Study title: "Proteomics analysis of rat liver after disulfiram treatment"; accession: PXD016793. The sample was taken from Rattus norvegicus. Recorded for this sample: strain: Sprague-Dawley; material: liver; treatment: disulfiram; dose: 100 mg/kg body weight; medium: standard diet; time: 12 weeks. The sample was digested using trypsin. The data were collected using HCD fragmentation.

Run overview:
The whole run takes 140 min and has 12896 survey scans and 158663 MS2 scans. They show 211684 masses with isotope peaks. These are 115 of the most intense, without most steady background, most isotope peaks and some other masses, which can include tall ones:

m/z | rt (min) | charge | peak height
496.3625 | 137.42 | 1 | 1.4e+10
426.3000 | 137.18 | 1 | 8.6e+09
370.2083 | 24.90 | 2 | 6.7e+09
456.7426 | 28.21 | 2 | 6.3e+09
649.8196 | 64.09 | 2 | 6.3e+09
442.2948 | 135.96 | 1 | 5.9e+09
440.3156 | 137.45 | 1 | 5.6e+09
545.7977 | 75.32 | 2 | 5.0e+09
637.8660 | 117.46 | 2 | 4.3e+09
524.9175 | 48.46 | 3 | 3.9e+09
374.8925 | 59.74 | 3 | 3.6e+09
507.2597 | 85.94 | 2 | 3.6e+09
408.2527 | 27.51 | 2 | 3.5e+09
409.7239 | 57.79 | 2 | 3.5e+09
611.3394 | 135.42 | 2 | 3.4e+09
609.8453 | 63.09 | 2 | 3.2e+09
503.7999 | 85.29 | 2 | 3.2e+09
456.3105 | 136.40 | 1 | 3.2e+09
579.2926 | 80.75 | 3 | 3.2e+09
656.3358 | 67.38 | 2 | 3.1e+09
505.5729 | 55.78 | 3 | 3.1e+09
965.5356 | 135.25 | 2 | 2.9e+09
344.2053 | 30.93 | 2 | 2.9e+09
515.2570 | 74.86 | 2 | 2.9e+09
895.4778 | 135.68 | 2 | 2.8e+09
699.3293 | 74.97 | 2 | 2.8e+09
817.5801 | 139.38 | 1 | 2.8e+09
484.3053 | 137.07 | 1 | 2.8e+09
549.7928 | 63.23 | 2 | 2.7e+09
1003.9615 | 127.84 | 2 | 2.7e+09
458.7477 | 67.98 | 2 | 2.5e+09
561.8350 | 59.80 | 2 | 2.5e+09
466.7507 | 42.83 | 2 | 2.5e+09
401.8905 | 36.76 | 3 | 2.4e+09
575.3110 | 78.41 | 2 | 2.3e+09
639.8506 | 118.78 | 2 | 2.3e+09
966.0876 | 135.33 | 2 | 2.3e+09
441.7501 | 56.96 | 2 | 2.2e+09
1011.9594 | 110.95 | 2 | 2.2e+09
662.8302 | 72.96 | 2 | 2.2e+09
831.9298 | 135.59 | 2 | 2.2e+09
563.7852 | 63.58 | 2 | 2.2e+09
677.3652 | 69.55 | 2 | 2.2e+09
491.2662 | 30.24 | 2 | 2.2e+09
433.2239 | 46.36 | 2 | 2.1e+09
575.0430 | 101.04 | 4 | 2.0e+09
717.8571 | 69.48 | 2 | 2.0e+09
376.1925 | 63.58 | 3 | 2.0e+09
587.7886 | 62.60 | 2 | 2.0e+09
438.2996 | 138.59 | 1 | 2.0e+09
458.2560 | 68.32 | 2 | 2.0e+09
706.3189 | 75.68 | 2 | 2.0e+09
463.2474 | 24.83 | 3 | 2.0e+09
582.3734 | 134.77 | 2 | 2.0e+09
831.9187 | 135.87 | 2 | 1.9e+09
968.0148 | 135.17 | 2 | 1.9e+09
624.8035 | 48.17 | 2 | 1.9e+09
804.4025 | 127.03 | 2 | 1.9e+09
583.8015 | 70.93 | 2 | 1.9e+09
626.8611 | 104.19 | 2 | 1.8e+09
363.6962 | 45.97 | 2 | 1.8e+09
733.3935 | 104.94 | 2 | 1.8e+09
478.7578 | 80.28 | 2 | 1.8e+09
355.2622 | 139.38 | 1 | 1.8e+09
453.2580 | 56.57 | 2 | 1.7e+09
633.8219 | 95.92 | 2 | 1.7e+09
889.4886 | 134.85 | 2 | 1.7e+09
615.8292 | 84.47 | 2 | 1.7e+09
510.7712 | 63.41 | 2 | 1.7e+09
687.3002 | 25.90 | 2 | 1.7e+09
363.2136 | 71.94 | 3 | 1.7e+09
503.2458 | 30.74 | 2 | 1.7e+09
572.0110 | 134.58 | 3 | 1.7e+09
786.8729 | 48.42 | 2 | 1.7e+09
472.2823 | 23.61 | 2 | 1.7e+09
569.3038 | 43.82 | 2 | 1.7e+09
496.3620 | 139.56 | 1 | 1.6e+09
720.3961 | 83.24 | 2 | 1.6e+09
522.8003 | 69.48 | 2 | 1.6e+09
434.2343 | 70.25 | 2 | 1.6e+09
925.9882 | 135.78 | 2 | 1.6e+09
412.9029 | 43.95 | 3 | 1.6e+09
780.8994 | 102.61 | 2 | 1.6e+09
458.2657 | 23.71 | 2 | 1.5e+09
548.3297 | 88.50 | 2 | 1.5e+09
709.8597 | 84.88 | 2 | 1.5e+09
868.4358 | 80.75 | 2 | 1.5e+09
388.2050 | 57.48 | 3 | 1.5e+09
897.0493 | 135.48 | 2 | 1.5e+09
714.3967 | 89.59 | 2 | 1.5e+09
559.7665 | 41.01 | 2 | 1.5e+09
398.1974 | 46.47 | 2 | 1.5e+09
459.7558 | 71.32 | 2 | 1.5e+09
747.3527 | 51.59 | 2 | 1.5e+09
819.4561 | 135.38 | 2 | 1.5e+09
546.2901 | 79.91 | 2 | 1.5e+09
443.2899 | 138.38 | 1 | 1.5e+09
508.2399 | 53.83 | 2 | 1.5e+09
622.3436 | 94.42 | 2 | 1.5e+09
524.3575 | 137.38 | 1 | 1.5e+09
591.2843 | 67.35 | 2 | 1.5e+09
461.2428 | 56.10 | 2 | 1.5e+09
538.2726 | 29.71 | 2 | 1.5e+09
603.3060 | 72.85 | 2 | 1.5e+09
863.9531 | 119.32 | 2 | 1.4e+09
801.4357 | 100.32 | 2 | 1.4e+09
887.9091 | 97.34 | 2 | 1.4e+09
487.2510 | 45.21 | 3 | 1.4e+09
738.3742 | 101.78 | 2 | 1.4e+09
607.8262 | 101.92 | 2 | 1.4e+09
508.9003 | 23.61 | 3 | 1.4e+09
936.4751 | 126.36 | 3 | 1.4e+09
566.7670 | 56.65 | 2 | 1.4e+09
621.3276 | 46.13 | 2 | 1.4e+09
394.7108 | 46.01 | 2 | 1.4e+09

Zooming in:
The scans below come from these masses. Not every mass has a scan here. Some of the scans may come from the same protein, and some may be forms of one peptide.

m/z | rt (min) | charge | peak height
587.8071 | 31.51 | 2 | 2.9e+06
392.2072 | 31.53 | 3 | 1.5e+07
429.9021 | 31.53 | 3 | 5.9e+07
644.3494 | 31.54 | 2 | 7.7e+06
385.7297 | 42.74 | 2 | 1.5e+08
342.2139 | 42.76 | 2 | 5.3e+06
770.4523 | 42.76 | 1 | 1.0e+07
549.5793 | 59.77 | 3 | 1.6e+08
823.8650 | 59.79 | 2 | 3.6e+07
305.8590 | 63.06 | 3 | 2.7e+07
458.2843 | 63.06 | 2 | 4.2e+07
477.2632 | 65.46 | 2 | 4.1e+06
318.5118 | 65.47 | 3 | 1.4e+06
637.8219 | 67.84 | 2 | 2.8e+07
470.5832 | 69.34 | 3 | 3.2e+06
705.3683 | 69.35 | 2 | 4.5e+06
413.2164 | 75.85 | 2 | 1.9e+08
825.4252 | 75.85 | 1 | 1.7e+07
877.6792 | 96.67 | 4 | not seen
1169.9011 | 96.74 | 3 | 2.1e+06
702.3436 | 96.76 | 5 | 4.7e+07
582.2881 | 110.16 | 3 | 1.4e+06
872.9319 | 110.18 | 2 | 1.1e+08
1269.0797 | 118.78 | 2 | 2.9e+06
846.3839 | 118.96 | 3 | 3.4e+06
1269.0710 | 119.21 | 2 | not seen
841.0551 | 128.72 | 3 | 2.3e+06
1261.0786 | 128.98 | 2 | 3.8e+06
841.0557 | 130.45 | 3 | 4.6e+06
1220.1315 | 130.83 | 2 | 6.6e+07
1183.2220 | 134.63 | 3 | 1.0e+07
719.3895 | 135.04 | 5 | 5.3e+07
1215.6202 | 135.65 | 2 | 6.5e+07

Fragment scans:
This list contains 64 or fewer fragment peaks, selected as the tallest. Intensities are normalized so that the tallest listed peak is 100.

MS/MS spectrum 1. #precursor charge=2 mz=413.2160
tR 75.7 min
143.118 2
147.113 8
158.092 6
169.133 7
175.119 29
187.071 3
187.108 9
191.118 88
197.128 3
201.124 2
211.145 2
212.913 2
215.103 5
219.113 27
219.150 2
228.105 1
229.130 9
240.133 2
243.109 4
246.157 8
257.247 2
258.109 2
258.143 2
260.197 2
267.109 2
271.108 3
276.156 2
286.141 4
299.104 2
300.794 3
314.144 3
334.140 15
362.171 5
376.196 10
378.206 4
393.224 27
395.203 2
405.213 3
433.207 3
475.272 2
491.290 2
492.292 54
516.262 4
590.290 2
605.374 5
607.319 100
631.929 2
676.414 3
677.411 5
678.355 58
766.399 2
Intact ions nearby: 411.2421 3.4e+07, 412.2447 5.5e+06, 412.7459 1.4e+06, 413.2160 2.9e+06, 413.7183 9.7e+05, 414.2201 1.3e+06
Proposed peptides:
- FADVFAR: 99%
From: Alpha-methylacyl-CoA racemase (Amacr, P70473)
Peak assignments:
175.119  y1
246.157  y2
393.224  y3
492.292  y4
607.319  y5
678.355  y6
219.113  b2
334.140  b3
433.207  b4
158.092  y1-NH3
229.130  y2-NH3
376.196  y3-NH3
590.290  y5-NH3
191.118  a2
405.213  a4
187.071  internal AD
187.108  internal DV-CO
215.103  internal DV
286.141  internal ADV
362.171  internal DVF

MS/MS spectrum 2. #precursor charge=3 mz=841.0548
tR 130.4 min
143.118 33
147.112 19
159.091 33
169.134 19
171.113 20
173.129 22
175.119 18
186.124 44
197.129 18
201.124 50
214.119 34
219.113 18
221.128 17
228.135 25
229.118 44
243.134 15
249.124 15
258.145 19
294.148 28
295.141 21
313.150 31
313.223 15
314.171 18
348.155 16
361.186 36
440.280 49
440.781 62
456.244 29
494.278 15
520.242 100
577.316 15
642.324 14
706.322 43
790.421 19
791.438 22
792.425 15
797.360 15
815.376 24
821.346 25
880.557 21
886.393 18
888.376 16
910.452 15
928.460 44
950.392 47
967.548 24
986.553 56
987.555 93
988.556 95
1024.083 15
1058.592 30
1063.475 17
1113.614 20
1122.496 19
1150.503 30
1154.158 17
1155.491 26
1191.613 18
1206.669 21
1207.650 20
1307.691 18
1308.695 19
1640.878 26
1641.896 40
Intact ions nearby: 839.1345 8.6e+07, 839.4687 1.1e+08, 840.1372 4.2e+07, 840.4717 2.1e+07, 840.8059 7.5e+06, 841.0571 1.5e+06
Proposed peptides:
- GLGLESEELPSQMSIEDWPEM[Oxidation]K: 99%
From: Alpha-methylacyl-CoA racemase (Amacr, P70473)
Peak assignments:
147.112  y1
294.148  y2
520.242  y4
706.322  y5
821.346  y6
950.392  y7
1063.475  y8
1150.503  y9
171.113  b2
228.135  b3
815.376  b8
928.460  b9
456.244  y4-CH4SO
642.324  y5-CH4SO
886.393  y7-CH4SO
910.452  b9-H2O
143.118  a2
295.141  internal PSQ-H2O
313.150  internal PSQ
159.091  Imm-W

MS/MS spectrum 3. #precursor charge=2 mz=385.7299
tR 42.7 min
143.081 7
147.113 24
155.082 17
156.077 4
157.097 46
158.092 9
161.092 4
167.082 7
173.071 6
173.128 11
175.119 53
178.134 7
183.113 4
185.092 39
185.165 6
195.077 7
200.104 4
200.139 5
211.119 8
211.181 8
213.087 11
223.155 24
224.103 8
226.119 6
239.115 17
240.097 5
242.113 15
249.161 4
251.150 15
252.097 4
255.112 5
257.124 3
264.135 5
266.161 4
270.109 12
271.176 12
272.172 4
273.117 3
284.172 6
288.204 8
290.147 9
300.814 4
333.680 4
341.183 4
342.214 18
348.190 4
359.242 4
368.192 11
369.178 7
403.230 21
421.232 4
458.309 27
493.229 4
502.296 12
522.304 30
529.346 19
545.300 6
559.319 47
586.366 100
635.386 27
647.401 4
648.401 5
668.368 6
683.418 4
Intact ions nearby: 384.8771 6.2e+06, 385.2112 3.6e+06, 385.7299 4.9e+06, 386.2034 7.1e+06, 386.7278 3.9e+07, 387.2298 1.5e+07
Proposed peptides:
- SPGAAVLR: 99%
From: Alpha-methylacyl-CoA racemase (Amacr, P70473)
Peak assignments:
175.119  y1
288.204  y2
458.309  y4
529.346  y5
586.366  y6
683.418  y7
342.214  y7^2
185.092  b2
242.113  b3
158.092  y1-NH3
271.176  y2-NH3
167.082  b2-H2O
224.103  b3-H2O
157.097  a2
143.081  internal AA
155.082  internal PG
200.104  internal GAA
226.119  internal PGA
Looks chimeric with: DPGVLDR, 2+, precursor 386.20. Ions: b2 213.087, b3 270.109, y2 290.147, b4 369.178, y3 403.230, y4 502.296, y5 559.319

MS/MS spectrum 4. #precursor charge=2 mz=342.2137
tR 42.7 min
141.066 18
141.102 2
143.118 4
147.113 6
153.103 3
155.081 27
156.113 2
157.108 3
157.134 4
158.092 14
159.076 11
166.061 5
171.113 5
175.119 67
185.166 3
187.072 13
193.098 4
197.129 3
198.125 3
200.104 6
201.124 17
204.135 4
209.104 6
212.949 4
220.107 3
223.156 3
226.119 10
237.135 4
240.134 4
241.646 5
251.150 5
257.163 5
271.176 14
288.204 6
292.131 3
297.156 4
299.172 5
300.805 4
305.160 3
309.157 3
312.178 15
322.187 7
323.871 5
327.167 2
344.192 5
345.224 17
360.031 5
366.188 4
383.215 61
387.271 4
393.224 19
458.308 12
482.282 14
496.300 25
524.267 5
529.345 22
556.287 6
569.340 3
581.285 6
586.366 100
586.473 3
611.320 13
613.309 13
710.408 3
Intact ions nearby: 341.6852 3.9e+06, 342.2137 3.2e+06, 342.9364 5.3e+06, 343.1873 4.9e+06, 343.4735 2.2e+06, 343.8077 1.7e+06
Compared with scan 3, this peptide measures about 87.03 Da lighter. The two peak together, so the shorter may have broken off the longer in the ion source. The peaks in common include scan 3's y1, y2, y4, y5 and y6. Shifted by that mass: that scan's b3 to 155.081 (b2 here).
Proposed peptides:
- PGAAVLR: 99%
From: Alpha-methylacyl-CoA racemase (Amacr, P70473) (or a close relative)
Peak assignments:
175.119  y1
288.204  y2
387.271  y3
458.308  y4
529.345  y5
586.366  y6
155.081  b2
226.119  b3
297.156  b4
157.108  y1-H2O
158.092  y1-NH3
271.176  y2-NH3
569.340  y6-NH3
198.125  a3
143.118  internal AV-CO
171.113  internal AV
200.104  internal GAA
299.172  internal GAAV

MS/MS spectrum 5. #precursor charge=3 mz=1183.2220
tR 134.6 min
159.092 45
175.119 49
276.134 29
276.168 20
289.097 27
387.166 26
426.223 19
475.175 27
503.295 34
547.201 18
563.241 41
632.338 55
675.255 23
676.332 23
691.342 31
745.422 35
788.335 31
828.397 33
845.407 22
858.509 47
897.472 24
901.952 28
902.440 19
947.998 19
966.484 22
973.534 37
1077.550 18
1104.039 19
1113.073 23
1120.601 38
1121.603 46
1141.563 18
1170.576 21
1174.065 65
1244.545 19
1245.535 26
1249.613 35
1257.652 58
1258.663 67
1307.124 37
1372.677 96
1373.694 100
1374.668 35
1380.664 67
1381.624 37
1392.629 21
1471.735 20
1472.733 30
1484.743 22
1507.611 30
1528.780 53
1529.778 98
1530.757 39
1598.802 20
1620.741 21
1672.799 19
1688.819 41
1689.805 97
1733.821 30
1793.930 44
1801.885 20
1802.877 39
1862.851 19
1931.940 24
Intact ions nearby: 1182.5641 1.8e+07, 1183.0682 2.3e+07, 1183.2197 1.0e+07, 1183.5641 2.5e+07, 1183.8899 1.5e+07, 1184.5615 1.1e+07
Proposed peptides:
- AEWC[Carbamidomethyl]QIFDGTDAC[Carbamidomethyl]VTPVLTLEEALHHQHNR: 99%
From: Alpha-methylacyl-CoA racemase (Amacr, P70473)
Peak assignments:
175.119  y1
426.223  y3
691.342  y5
828.397  y6
1141.563  y9
1484.743  y12
1793.930  y15
897.472  y15^2
947.998  y16^2
1077.550  y18^2
1113.073  y19^2
1170.576  y20^2
1249.613  y22^2
1307.124  y23^2
1380.664  y24^2
387.166  b3
547.201  b4
675.255  b5
788.335  b6
475.175  internal WC[Carbamidomethyl]Q
159.092  Imm-W
Looks chimeric with: ASFQELC[Carbamidomethyl]GVDHFDIIENLTR, 2+, precursor 1182.57. Ions: y2 276.168, y4 503.295, y5 632.338, b6 676.332, y6 745.422, y7 858.509, y8 973.534, y9 1120.601, y10 1257.652, y11 1372.677, y13 1528.780, y15 1801.885

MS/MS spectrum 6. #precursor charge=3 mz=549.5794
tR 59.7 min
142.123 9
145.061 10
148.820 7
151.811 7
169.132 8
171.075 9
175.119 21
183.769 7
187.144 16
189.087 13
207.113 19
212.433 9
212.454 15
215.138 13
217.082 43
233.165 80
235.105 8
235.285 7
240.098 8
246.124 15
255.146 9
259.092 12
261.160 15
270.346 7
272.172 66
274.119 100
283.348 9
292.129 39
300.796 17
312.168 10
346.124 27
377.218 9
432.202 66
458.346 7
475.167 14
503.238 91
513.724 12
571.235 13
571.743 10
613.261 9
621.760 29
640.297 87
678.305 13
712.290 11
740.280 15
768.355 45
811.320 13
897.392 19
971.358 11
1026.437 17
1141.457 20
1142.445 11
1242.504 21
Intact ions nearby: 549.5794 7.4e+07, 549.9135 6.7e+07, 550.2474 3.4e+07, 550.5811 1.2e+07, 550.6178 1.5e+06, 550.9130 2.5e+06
Proposed peptides:
- GSFITDEEQHAC[Carbamidomethyl]PR: 99%
From: Alpha-methylacyl-CoA racemase (Amacr, P70473)
Peak assignments:
175.119  y1
272.172  y2
432.202  y3
503.238  y4
640.297  y5
768.355  y6
897.392  y7
1026.437  y8
513.724  y8^2
1141.457  y9
571.235  y9^2
1242.504  y10
621.760  y10^2
678.305  y11^2
145.061  b2
292.129  b3
255.146  y2-NH3
274.119  b3-H2O
187.144  internal IT-CO
189.087  internal TD-CO
207.113  internal SF-CO
215.138  internal IT
217.082  internal TD
233.165  internal FI-CO
235.105  internal SF
259.092  internal EE
261.160  internal FI
346.124  internal TDE
475.167  internal TDEE

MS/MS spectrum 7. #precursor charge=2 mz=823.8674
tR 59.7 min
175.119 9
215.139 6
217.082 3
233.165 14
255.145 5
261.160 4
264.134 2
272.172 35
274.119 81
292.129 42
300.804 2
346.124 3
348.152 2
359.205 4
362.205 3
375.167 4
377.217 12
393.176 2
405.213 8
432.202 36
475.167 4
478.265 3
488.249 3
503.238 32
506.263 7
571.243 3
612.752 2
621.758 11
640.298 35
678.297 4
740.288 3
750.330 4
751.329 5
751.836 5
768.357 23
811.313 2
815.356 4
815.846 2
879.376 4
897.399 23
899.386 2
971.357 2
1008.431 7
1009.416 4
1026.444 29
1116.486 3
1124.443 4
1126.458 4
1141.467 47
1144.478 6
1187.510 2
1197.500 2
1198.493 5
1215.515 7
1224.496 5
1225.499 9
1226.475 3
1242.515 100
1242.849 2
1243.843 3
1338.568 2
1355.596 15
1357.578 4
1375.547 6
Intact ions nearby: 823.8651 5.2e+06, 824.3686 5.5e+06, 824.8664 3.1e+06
Same neutral mass as scan 6, in a different charge state and at about the same time. Recurring here: scan 6's y6, y7, y8, y9, y9^2, y10, y10^2 and y11^2.
Proposed peptides:
- GSFITDEEQHAC[Carbamidomethyl]PR: 99%
From: Alpha-methylacyl-CoA racemase (Amacr, P70473)
Peak assignments:
175.119  y1
272.172  y2
432.202  y3
503.238  y4
640.298  y5
768.357  y6
897.399  y7
1026.444  y8
1141.467  y9
571.243  y9^2
1242.515  y10
621.758  y10^2
1355.596  y11
678.297  y11^2
751.836  y12^2
292.129  b3
405.213  b4
506.263  b5
750.330  b7
879.376  b8
1375.547  b12
255.145  y2-NH3
751.329  y6-NH3
1008.431  y8-H2O
1009.416  y8-NH3
1124.443  y9-NH3
1224.496  y10-H2O
1225.499  y10-NH3
612.752  y10-H2O^2
1338.568  y11-NH3
274.119  b3-H2O
488.249  b5-H2O
1198.493  b11-NH3
264.134  a3
377.217  a4
478.265  a5
815.356  prec-NH3^2
215.139  internal IT
217.082  internal TD
233.165  internal FI-CO
261.160  internal FI
346.124  internal TDE
362.205  internal FIT
475.167  internal TDEE

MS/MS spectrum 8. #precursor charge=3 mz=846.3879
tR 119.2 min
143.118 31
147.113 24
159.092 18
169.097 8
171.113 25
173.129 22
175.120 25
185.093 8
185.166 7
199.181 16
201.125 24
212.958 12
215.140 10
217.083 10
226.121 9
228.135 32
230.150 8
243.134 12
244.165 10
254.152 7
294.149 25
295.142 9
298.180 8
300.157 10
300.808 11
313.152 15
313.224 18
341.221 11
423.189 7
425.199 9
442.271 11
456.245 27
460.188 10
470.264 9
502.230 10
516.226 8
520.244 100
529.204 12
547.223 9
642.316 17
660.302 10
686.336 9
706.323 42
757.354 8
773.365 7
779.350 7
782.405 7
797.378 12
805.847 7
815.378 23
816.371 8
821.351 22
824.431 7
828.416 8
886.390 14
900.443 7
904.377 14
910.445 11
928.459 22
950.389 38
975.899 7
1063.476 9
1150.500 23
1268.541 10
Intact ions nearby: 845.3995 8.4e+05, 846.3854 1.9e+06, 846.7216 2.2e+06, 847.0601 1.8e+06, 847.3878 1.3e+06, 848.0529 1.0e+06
Against scan 2, this peptide measures about 16.00 Da heavier. The peaks in common include scan 2's y1, y2, y4, y5, y6, y7, y8 and y9.
Proposed peptides:
- GLGLESEELPSQM[Oxidation]SIEDWPEM[Oxidation]K: 99%
From: Alpha-methylacyl-CoA racemase (Amacr, P70473)
Peak assignments:
147.113  y1
294.149  y2
423.189  y3
520.244  y4
706.323  y5
821.351  y6
950.389  y7
1063.476  y8
1150.500  y9
171.113  b2
228.135  b3
341.221  b4
470.264  b5
686.336  b7
815.378  b8
928.459  b9
230.150  y2-CH4SO
456.245  y4-CH4SO
502.230  y4-H2O
757.354  y6-CH4SO
886.390  y7-CH4SO
910.445  b9-H2O
143.118  a2
313.224  a4
173.129  internal SI-CO
185.093  internal PS
201.125  internal SI
215.140  internal LE-CO
217.083  internal ES
243.134  internal LE
295.142  internal PSQ-H2O
300.157  internal GLE
313.152  internal PSQ
460.188  internal PSQM[Oxidation]
660.302  internal PSQM[Oxidation]SI
159.092  Imm-W

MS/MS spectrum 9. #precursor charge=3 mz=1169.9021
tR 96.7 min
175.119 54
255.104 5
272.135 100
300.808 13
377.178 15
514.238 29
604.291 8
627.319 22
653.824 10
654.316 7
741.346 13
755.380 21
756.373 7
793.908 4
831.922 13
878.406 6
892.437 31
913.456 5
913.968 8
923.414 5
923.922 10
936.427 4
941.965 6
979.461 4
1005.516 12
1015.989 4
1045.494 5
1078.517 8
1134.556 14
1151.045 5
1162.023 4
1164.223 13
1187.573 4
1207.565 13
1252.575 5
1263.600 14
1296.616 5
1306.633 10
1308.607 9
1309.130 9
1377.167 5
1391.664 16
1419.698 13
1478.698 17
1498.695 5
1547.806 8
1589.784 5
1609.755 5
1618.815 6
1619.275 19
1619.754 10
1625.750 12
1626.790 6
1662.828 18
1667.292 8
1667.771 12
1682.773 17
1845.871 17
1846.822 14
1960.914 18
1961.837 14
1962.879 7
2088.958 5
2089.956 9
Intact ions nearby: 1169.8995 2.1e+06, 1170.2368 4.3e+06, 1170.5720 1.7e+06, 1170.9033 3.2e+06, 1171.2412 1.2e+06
Proposed peptides:
- RDPSVGEHTVEVLKDYGFSQEEIHQLHSDR: 99%
From: Alpha-methylacyl-CoA racemase (Amacr, P70473)
Peak assignments:
175.119  y1
377.178  y3
514.238  y4
627.319  y5
755.380  y6
892.437  y7
1005.516  y8
1134.556  y9
1263.600  y10
1391.664  y11
1478.698  y12
1625.750  y13
1682.773  y14
1845.871  y15
923.414  y15^2
1960.914  y16
2088.958  y17
1151.045  y19^2
1618.815  y28^2
272.135  b2
741.346  b7
878.406  b8
979.461  b9
1078.517  b10
1207.565  b11
604.291  b11^2
1306.633  b12
653.824  b12^2
1419.698  b13
1547.806  b14
1662.828  b15
831.922  b15^2
913.456  b16^2
941.965  b17^2
1187.573  b21^2
1308.607  b23^2
1377.167  b24^2
1609.755  b28^2
1667.292  b29^2
1667.771  y29-NH3^2
255.104  b2-NH3
1164.223  prec-NH3^3
923.922  y15^2 13C
2089.956  y17 13C

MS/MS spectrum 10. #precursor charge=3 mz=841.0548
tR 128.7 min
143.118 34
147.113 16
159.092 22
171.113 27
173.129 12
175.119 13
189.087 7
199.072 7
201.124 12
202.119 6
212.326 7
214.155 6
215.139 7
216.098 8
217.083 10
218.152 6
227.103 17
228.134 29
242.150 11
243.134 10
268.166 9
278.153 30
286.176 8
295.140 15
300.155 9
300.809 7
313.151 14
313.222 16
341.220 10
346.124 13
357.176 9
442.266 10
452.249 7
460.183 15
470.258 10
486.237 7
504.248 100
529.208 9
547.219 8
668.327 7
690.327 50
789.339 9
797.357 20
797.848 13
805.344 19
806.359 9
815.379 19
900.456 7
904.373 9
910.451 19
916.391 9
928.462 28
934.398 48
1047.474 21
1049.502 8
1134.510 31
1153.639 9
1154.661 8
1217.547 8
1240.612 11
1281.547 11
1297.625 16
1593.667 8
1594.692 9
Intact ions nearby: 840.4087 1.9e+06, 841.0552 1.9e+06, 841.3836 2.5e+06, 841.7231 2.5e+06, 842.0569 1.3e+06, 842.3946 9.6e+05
Same precursor as scan 2, but 2 min earlier. A modification may sit on another residue here, which would move the fragments between the two sites. Recurring here: scan 2's b2, b3, b8, b9 and y1.
Proposed peptides:
- GLGLESEELPSQM[Oxidation]SIEDWPEMK: 99%
From: Alpha-methylacyl-CoA racemase (Amacr, P70473)
Peak assignments:
147.113  y1
278.153  y2
504.248  y4
690.327  y5
805.344  y6
934.398  y7
1047.474  y8
1134.510  y9
1281.547  y10
797.357  y13^2
171.113  b2
228.134  b3
341.220  b4
470.258  b5
815.379  b8
928.462  b9
1240.612  b12
486.237  y4-H2O
916.391  y7-H2O
1217.547  y10-CH4SO
452.249  b5-H2O
668.327  b7-H2O
910.451  b9-H2O
143.118  a2
313.222  a4
442.266  a5
173.129  internal SI-CO
189.087  internal ES-CO
199.072  internal ES-H2O
201.124  internal SI
215.139  internal LE-CO
216.098  internal SQ
217.083  internal ES
227.103  internal PE
243.134  internal LE
295.140  internal PSQ-H2O
300.155  internal GLE
313.151  internal PSQ
346.124  internal ESE
460.183  internal PSQM[Oxidation]
547.219  internal PSQM[Oxidation]S
159.092  Imm-W

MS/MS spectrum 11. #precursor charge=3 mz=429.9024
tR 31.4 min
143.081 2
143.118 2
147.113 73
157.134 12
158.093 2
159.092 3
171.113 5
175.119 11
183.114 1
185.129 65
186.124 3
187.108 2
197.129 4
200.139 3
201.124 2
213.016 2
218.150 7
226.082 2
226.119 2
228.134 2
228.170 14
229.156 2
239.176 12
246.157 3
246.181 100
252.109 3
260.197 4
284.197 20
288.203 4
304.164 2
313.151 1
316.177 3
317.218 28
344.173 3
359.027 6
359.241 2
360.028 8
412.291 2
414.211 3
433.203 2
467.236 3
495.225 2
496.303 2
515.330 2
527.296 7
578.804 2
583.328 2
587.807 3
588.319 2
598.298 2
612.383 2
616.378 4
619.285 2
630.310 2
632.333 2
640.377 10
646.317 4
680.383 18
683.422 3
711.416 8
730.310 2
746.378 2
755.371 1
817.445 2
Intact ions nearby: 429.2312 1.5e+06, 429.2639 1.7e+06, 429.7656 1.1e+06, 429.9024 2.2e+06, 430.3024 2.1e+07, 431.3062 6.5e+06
Proposed peptides:
- LGSVNHPSHLAR: 90%
From: Alpha-methylacyl-CoA racemase (Amacr, P70473)
Peak assignments:
175.119  y1
246.157  y2
359.241  y3
496.303  y4
583.328  y5
680.383  y6
817.445  y7
587.807  y11^2
171.113  b2
158.093  y1-NH3
578.804  y11-H2O^2
143.118  a2

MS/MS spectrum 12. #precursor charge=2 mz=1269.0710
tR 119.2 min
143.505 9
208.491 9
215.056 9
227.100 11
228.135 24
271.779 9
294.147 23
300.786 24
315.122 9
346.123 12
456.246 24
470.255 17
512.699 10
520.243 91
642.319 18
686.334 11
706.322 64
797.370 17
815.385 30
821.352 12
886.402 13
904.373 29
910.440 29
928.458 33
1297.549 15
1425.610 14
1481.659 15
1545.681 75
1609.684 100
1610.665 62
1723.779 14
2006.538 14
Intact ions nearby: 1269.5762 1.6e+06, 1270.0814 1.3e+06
The same neutral mass as scan 8, at another charge and at about the same time. Shared peaks include scan 8's b5, b7, b8, b9, y2, y4, y5 and y6.
Proposed peptides:
- GLGLESEELPSQM[Oxidation]SIEDWPEM[Oxidation]K: 99%
From: Alpha-methylacyl-CoA racemase (Amacr, P70473)
Peak assignments:
294.147  y2
520.243  y4
706.322  y5
821.352  y6
1297.549  y10
1425.610  y11
1609.684  y13
228.135  b3
470.255  b5
686.334  b7
815.385  b8
928.458  b9
456.246  y4-CH4SO
1545.681  y13-CH4SO
797.370  b8-H2O
910.440  b9-H2O
227.100  internal PE
346.123  internal ESE

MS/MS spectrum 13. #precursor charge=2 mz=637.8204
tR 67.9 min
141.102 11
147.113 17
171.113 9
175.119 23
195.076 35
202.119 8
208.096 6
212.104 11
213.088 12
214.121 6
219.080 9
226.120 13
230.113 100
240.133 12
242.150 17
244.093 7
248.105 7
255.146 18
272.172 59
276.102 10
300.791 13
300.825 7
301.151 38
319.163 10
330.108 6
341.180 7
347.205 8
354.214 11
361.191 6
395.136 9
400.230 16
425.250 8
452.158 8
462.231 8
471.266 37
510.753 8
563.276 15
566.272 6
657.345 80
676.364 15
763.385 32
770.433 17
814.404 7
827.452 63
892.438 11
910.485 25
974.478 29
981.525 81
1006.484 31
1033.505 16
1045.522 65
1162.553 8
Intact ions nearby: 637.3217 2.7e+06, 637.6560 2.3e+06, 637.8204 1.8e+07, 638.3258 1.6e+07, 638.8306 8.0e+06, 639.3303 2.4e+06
Proposed peptides:
- TQAM[Oxidation]GLWAQPR: 99%
From: Alpha-methylacyl-CoA racemase (Amacr, P70473)
Peak assignments:
175.119  y1
272.172  y2
400.230  y3
471.266  y4
657.345  y5
770.433  y6
827.452  y7
974.478  y8
1045.522  y9
230.113  b2
301.151  b3
255.146  y2-NH3
910.485  y8-CH4SO
981.525  y9-CH4SO
212.104  b2-H2O
213.088  b2-NH3
202.119  a2
171.113  internal GL
219.080  internal AM[Oxidation]
226.120  internal QP
276.102  internal AM[Oxidation]G

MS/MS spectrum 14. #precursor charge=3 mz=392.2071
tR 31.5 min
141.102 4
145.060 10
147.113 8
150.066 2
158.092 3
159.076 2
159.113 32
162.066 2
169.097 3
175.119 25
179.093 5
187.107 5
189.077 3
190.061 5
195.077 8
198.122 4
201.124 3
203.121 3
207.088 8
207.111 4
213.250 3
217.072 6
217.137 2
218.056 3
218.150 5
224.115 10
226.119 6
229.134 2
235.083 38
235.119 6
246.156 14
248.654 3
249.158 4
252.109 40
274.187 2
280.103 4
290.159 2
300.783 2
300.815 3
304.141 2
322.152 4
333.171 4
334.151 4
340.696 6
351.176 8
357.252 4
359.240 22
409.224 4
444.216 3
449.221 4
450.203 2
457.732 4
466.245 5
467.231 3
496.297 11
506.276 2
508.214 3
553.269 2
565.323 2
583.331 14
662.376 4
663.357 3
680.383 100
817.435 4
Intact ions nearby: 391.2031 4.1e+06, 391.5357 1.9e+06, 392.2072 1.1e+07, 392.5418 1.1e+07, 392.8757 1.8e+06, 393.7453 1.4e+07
Against scan 11, this peptide measures about 113.09 Da lighter. The two peak together, so the shorter may have broken off the longer in the ion source. Recurring here: that scan's y1, y2, y3, y4, y5, y6 and y7.
Proposed peptides:
- GSVNHPSHLAR: 99%
From: Alpha-methylacyl-CoA racemase (Amacr, P70473)
Peak assignments:
175.119  y1
246.156  y2
359.240  y3
496.297  y4
248.654  y4^2
583.331  y5
680.383  y6
340.696  y6^2
817.435  y7
409.224  y7^2
466.245  y8^2
145.060  b2
158.092  y1-NH3
565.323  y5-H2O
662.376  y6-H2O
663.357  y6-NH3
457.732  y8-NH3^2
226.119  b3-H2O
159.113  internal SV-CO
169.097  internal SV-H2O
187.107  internal SV
224.115  internal NH-CO
235.119  internal HP
252.109  internal NH
304.141  internal HPS-H2O
322.152  internal HPS
351.176  internal VNH
506.276  internal PSHLA

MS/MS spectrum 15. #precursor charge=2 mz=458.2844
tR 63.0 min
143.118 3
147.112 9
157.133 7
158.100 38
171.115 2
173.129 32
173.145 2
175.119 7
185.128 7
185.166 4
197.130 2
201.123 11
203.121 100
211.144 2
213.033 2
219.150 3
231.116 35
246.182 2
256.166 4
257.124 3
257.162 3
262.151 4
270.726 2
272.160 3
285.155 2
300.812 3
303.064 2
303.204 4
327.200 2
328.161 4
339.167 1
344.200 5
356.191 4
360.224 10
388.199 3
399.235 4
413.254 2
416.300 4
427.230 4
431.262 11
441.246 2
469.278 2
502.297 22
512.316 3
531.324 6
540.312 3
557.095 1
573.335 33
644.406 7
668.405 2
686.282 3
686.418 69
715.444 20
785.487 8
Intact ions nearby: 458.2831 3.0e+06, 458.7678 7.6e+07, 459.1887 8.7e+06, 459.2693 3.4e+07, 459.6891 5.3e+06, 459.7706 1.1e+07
Proposed peptides:
- SLALDLKR: 98%
From: Alpha-methylacyl-CoA racemase (Amacr, P70473)
Peak assignments:
175.119  y1
416.300  y3
531.324  y4
644.406  y5
715.444  y6
201.123  b2
272.160  b3
257.162  y4-H2O^2
173.129  a2
Looks chimeric with: MVLAAAGGVK, 2+, precursor 458.77. Ions: y1 147.112, b2 231.116, y2 246.182, y3 303.204, b3 344.200, y4 360.224, y5 431.262, y6 502.297, y7 573.335, y8 686.418, y9 785.487

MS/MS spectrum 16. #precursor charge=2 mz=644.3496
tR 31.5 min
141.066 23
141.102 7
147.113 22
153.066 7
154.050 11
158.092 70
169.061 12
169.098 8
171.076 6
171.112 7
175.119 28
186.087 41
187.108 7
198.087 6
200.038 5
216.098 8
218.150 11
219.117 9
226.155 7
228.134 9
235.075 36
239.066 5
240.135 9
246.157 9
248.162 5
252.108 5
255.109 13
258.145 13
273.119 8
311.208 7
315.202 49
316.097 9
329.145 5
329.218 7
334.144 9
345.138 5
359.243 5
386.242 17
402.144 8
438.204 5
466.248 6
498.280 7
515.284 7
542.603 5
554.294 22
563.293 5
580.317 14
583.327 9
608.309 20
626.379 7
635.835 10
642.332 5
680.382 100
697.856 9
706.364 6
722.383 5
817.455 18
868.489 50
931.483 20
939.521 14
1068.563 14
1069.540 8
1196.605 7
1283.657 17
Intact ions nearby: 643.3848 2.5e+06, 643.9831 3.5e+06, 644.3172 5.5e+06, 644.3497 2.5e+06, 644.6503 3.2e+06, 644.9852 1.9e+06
The same neutral mass as scan 11, at another charge and at about the same time. The peaks in common include that scan's b2, y1, y2, y3, y5, y6 and y7.
Proposed peptides:
- LGSVNHPSHLAR: 99%
From: Alpha-methylacyl-CoA racemase (Amacr, P70473)
Peak assignments:
175.119  y1
246.157  y2
359.243  y3
583.327  y5
680.382  y6
817.455  y7
931.483  y8
466.248  y8^2
171.112  b2
258.145  b3
608.309  b6
158.092  y1-NH3
240.135  b3-H2O
580.317  a6
635.835  prec-NH3^2
Looks chimeric with: NASM[Oxidation]VQSQEAPKQEAPAK, 3+, precursor 643.98. Ions: y1 147.113, b2 186.087, y2 218.150, b3 273.119, y3 315.202, y4 386.242, y5 515.284, y8 868.489, y9 939.521, y10 1068.563, y12 1283.657

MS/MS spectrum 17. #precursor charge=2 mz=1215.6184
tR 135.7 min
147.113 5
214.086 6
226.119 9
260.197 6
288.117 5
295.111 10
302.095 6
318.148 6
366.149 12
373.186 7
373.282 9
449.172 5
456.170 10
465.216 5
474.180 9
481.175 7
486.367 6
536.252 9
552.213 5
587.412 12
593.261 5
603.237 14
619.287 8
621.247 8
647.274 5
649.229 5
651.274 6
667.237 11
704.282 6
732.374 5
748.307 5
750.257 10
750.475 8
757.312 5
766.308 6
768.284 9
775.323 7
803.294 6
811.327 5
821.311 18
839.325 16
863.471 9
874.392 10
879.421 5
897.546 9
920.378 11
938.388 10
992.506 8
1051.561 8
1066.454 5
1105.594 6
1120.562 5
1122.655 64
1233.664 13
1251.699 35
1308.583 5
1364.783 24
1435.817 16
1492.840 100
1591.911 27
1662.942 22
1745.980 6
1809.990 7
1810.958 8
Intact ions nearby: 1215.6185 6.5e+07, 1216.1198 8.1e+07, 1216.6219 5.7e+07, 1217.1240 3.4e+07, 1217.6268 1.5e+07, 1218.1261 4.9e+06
Proposed peptides:
- TADGEFM[Oxidation]AVGAIEPQFYTLLLK: 99%
From: Alpha-methylacyl-CoA racemase (Amacr, P70473)
Peak assignments:
147.113  y1
260.197  y2
373.282  y3
486.367  y4
587.412  y5
750.475  y6
897.546  y7
1122.655  y9
1251.699  y10
1364.783  y11
1435.817  y12
1492.840  y13
1591.911  y14
1662.942  y15
1809.990  y16
288.117  b3
474.180  b5
621.247  b6
768.284  b7
839.325  b8
938.388  b9
1066.454  b11
1308.583  b13
1745.980  y16-CH4SO
1120.562  y20-H2O^2
456.170  b5-H2O
603.237  b6-H2O
775.323  b8-CH4SO
821.311  b8-H2O
874.392  b9-CH4SO
920.378  b9-H2O
811.327  a8
226.119  internal PQ
295.111  internal FM[Oxidation]
318.148  internal M[Oxidation]AV
366.149  internal FM[Oxidation]A
373.186  internal PQF
465.216  internal FM[Oxidation]AV
481.175  internal GEFM[Oxidation]
536.252  internal PQFY

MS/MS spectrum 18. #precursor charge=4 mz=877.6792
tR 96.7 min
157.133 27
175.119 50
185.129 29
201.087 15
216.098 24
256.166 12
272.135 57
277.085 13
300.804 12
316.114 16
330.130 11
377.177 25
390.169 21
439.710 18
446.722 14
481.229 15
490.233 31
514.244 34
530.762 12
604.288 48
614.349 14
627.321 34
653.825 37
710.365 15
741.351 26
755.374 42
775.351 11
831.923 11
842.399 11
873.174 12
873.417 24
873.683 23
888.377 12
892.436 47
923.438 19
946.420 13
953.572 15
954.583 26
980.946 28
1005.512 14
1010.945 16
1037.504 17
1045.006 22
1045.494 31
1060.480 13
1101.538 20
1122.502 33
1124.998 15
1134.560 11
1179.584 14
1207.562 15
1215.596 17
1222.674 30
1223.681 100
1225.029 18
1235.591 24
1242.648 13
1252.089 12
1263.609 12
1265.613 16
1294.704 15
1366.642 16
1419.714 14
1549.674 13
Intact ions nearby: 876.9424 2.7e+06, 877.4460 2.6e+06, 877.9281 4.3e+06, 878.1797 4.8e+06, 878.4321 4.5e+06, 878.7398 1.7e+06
Same neutral mass as scan 9, at another charge and at about the same time. Shared peaks include that scan's y3, y4, y5, y6, y7, y8, y9 and y10.
Proposed peptides:
- RDPSVGEHTVEVLKDYGFSQEEIHQLHSDR: 99%
From: Alpha-methylacyl-CoA racemase (Amacr, P70473)
Peak assignments:
175.119  y1
377.177  y3
514.244  y4
627.321  y5
755.374  y6
892.436  y7
446.722  y7^2
1005.512  y8
1134.560  y9
1263.609  y10
923.438  y15^2
980.946  y16^2
1101.538  y18^2
1215.596  y20^2
272.135  b2
741.351  b7
439.710  b8^2
490.233  b9^2
1207.562  b11
604.288  b11^2
653.825  b12^2
1419.714  b13
710.365  b13^2
831.923  b15^2
1252.089  b22^2
481.229  b9-H2O^2
530.762  b10-H2O^2
873.174  prec-H2O^4
873.417  prec-NH3^4
216.098  internal SQ

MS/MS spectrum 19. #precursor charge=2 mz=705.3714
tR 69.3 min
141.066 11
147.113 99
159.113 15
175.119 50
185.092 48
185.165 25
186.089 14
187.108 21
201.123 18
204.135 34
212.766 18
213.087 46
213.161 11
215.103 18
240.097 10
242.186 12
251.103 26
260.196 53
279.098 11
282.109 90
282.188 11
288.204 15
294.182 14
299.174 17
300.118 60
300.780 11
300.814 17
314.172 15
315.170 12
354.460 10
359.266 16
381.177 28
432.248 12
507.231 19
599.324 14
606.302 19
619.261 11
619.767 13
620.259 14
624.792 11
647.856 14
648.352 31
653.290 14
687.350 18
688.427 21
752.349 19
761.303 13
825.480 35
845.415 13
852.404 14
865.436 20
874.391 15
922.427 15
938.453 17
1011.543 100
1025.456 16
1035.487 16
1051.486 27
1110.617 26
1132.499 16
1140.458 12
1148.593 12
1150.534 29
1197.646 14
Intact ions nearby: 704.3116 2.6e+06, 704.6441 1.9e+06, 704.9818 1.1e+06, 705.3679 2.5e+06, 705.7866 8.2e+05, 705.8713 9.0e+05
Proposed peptides:
- DPSVGEHTVEVLK: 90%
From: Alpha-methylacyl-CoA racemase (Amacr, P70473)
Peak assignments:
147.113  y1
260.196  y2
359.266  y3
688.427  y6
825.480  y7
1011.543  y9
1110.617  y10
1197.646  y11
599.324  y11^2
647.856  y12^2
213.087  b2
300.118  b3
922.427  b9
1051.486  b10
1150.534  b11
242.186  y2-H2O
282.109  b3-H2O
381.177  b4-H2O
185.092  a2
159.113  internal SV-CO
185.165  internal VL-CO
187.108  internal SV
201.123  internal TV
213.161  internal VL

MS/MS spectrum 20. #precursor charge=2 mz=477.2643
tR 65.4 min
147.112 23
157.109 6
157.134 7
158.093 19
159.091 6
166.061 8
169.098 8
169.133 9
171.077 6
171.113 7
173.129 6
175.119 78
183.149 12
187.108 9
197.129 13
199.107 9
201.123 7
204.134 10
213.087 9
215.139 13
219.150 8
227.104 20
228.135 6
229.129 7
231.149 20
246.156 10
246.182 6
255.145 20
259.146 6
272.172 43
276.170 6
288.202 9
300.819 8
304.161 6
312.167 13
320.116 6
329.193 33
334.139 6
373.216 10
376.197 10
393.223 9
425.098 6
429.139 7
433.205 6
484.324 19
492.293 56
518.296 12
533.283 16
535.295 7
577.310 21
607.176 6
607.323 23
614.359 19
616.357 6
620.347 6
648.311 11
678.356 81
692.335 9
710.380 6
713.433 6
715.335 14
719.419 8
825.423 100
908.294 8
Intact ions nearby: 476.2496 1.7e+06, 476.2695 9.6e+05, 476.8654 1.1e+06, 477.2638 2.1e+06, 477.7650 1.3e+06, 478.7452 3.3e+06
Against scan 1, this peptide measures about 128.10 Da heavier. Shared peaks include that scan's y1, y2, y3, y4, y5 and y6.
Proposed peptides:
- KFADVFAR: 99%
From: Alpha-methylacyl-CoA racemase (Amacr, P70473)
Peak assignments:
175.119  y1
246.156  y2
393.223  y3
492.293  y4
607.323  y5
304.161  y5^2
678.356  y6
825.423  y7
276.170  b2
157.109  y1-H2O
158.093  y1-NH3
229.129  y2-NH3
376.197  y3-NH3
259.146  b2-NH3
329.193  b3-H2O
334.139  internal FAD
433.205  internal FADV

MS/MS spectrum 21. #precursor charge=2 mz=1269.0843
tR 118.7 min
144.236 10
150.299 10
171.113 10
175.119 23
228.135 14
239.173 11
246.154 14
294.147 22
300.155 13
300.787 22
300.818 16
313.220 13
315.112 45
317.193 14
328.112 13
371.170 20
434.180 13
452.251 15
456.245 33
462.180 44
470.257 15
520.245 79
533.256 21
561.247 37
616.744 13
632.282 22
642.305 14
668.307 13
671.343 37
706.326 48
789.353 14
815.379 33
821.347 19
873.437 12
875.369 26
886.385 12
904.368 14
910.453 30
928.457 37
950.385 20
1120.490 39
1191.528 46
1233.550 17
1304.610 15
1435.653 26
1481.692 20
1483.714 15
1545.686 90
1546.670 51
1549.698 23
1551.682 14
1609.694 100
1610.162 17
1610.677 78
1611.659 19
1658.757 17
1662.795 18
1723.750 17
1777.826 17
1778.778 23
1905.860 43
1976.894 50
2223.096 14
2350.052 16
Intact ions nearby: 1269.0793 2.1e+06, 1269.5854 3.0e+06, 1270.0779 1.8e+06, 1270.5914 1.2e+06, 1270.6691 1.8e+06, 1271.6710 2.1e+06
Same neutral mass as scan 8, at another charge and at about the same time. The peaks in common include that scan's b5, b8, b9, y2, y4, y5, y6 and y7.
Proposed peptides:
- GLGLESEELPSQM[Oxidation]SIEDWPEM[Oxidation]K: 90%
From: Alpha-methylacyl-CoA racemase (Amacr, P70473)
Peak assignments:
294.147  y2
520.245  y4
706.326  y5
821.347  y6
950.385  y7
1609.694  y13
171.113  b2
228.135  b3
470.257  b5
815.379  b8
928.457  b9
456.245  y4-CH4SO
1233.550  y10-CH4SO
1545.686  y13-CH4SO
2350.052  y20-NH3
452.251  b5-H2O
910.453  b9-H2O
300.155  internal GLE
Looks chimeric with: PGC[Carbamidomethyl]FVAGADINMLASC[Carbamidomethyl]TTPQEAAR, 2+, precursor 1269.08. Ions: y1 175.119, y2 246.154, b3 315.112, y3 317.193, b4 462.180, b5 561.247, b6 632.282, y6 671.343, y8 873.437, b9 875.369, y15 1662.795, y16 1777.826

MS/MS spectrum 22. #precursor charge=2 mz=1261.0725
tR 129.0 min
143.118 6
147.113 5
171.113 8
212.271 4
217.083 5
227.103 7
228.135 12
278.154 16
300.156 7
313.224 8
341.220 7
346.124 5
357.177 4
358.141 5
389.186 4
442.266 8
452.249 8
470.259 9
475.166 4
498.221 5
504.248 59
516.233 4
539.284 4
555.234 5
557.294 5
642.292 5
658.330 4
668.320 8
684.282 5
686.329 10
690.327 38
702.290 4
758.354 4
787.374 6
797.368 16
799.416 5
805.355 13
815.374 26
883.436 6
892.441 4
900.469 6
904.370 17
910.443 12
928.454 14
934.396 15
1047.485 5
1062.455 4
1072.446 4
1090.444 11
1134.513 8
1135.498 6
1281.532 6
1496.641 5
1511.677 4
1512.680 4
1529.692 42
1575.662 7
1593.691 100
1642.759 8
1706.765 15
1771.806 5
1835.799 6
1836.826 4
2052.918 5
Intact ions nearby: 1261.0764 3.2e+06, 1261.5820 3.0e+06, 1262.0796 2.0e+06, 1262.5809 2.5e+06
The same neutral mass as scan 2, in a different charge state. A modification may sit on another residue here, which would move the fragments between the two sites. Recurring here: scan 2's b2, b3, b8, b9 and y1.
Proposed peptides:
- GLGLESEELPSQM[Oxidation]SIEDWPEMK: 99%
From: Alpha-methylacyl-CoA racemase (Amacr, P70473)
Peak assignments:
147.113  y1
278.154  y2
504.248  y4
690.327  y5
805.355  y6
934.396  y7
1047.485  y8
1134.513  y9
1281.532  y10
1496.641  y12
1593.691  y13
1706.765  y14
1835.799  y15
171.113  b2
228.135  b3
341.220  b4
470.259  b5
557.294  b6
686.329  b7
815.374  b8
928.454  b9
389.186  y3-H2O
1529.692  y13-CH4SO
1575.662  y13-H2O
452.249  b5-H2O
539.284  b6-H2O
668.320  b7-H2O
797.368  b8-H2O
910.443  b9-H2O
143.118  a2
313.224  a4
442.266  a5
900.469  a9
217.083  internal ES
227.103  internal PE
300.156  internal GLE
346.124  internal ESE
358.141  internal PEM
475.166  internal ESEE

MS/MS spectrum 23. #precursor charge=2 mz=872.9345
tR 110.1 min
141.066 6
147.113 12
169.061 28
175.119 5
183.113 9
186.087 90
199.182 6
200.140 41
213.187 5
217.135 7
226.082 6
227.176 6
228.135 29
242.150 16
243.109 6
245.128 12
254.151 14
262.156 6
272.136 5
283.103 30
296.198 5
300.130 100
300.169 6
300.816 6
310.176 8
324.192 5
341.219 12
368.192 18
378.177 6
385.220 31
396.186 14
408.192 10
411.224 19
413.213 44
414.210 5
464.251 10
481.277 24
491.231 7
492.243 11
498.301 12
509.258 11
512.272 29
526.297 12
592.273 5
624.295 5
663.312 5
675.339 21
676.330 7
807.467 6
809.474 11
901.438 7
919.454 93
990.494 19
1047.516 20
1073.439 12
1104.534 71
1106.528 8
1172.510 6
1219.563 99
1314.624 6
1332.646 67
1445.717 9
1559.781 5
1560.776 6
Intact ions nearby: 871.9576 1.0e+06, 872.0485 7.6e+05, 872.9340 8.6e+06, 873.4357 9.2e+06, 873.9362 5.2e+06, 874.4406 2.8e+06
Proposed peptides:
- GQNLLDGGAPFYTTYK: 99%
From: Alpha-methylacyl-CoA racemase (Amacr, P70473)
Peak assignments:
147.113  y1
310.176  y2
411.224  y3
512.272  y4
675.339  y5
919.454  y7
990.494  y8
1047.516  y9
1104.534  y10
1219.563  y11
1332.646  y12
1559.781  y14
186.087  b2
300.130  b3
413.213  b4
526.297  b5
901.438  y7-H2O
169.061  b2-NH3
283.103  b3-NH3
396.186  b4-NH3
624.295  b6-NH3
272.136  a3
385.220  a4
498.301  a5
199.182  internal LL-CO
200.140  internal NL-CO
217.135  internal PF-CO
227.176  internal LL
228.135  internal NL
243.109  internal QN
245.128  internal PF
341.219  internal NLL
408.192  internal PFY
1560.776  y14 13C

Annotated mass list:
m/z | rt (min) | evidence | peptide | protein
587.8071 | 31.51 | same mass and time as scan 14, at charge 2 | GSVNHPSHLAR | Amacr
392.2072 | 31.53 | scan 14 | GSVNHPSHLAR | Amacr
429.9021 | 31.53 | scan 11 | LGSVNHPSHLAR | Amacr
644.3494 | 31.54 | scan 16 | LGSVNHPSHLAR | Amacr
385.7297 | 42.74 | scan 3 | SPGAAVLR | Amacr
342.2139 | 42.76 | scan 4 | PGAAVLR | Amacr (or a close relative)
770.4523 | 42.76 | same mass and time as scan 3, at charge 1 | SPGAAVLR | Amacr
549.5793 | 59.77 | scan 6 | GSFITDEEQHAC[Carbamidomethyl]PR | Amacr
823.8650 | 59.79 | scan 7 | GSFITDEEQHAC[Carbamidomethyl]PR | Amacr
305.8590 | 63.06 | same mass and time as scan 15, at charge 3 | SLALDLKR | Amacr
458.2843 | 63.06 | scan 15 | SLALDLKR | Amacr
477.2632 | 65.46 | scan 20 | KFADVFAR | Amacr
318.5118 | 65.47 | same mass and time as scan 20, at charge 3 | KFADVFAR | Amacr
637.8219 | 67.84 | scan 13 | TQAM[Oxidation]GLWAQPR | Amacr
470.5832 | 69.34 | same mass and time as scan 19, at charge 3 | DPSVGEHTVEVLK | Amacr
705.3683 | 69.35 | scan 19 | DPSVGEHTVEVLK | Amacr
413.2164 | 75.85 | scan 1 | FADVFAR | Amacr
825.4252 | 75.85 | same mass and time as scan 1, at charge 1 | FADVFAR | Amacr
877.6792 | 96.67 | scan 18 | RDPSVGEHTVEVLKDYGFSQEEIHQLHSDR | Amacr
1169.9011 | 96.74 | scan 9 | RDPSVGEHTVEVLKDYGFSQEEIHQLHSDR | Amacr
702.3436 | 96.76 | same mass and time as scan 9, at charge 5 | RDPSVGEHTVEVLKDYGFSQEEIHQLHSDR | Amacr
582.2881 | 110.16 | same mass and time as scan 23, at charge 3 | GQNLLDGGAPFYTTYK | Amacr
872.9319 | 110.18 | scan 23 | GQNLLDGGAPFYTTYK | Amacr
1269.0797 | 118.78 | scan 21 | GLGLESEELPSQM[Oxidation]SIEDWPEM[Oxidation]K | Amacr
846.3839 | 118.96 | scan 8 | GLGLESEELPSQM[Oxidation]SIEDWPEM[Oxidation]K | Amacr
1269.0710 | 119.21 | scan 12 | GLGLESEELPSQM[Oxidation]SIEDWPEM[Oxidation]K | Amacr
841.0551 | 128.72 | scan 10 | GLGLESEELPSQM[Oxidation]SIEDWPEMK | Amacr
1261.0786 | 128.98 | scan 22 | GLGLESEELPSQM[Oxidation]SIEDWPEMK | Amacr
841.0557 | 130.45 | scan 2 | GLGLESEELPSQMSIEDWPEM[Oxidation]K | Amacr
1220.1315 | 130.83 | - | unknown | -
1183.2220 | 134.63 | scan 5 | AEWC[Carbamidomethyl]QIFDGTDAC[Carbamidomethyl]VTPVLTLEEALHHQHNR | Amacr
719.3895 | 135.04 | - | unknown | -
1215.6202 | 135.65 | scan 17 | TADGEFM[Oxidation]AVGAIEPQFYTLLLK | Amacr

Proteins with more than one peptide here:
- Scans 1, 2, 3, 4, 5, 6, 7, 8, 9, 10, 11, 12, 13, 14, 15, 16, 17, 18, 19, 20, 21, 22 and 23: 15 peptides of Alpha-methylacyl-CoA racemase (Amacr, P70473). These scans cover residues 37-48, 52-67, 198-268, 270-277, 281-310, 313-326 and 342-371 of its 382 residues. 1 of the peptides could also come from a close relative.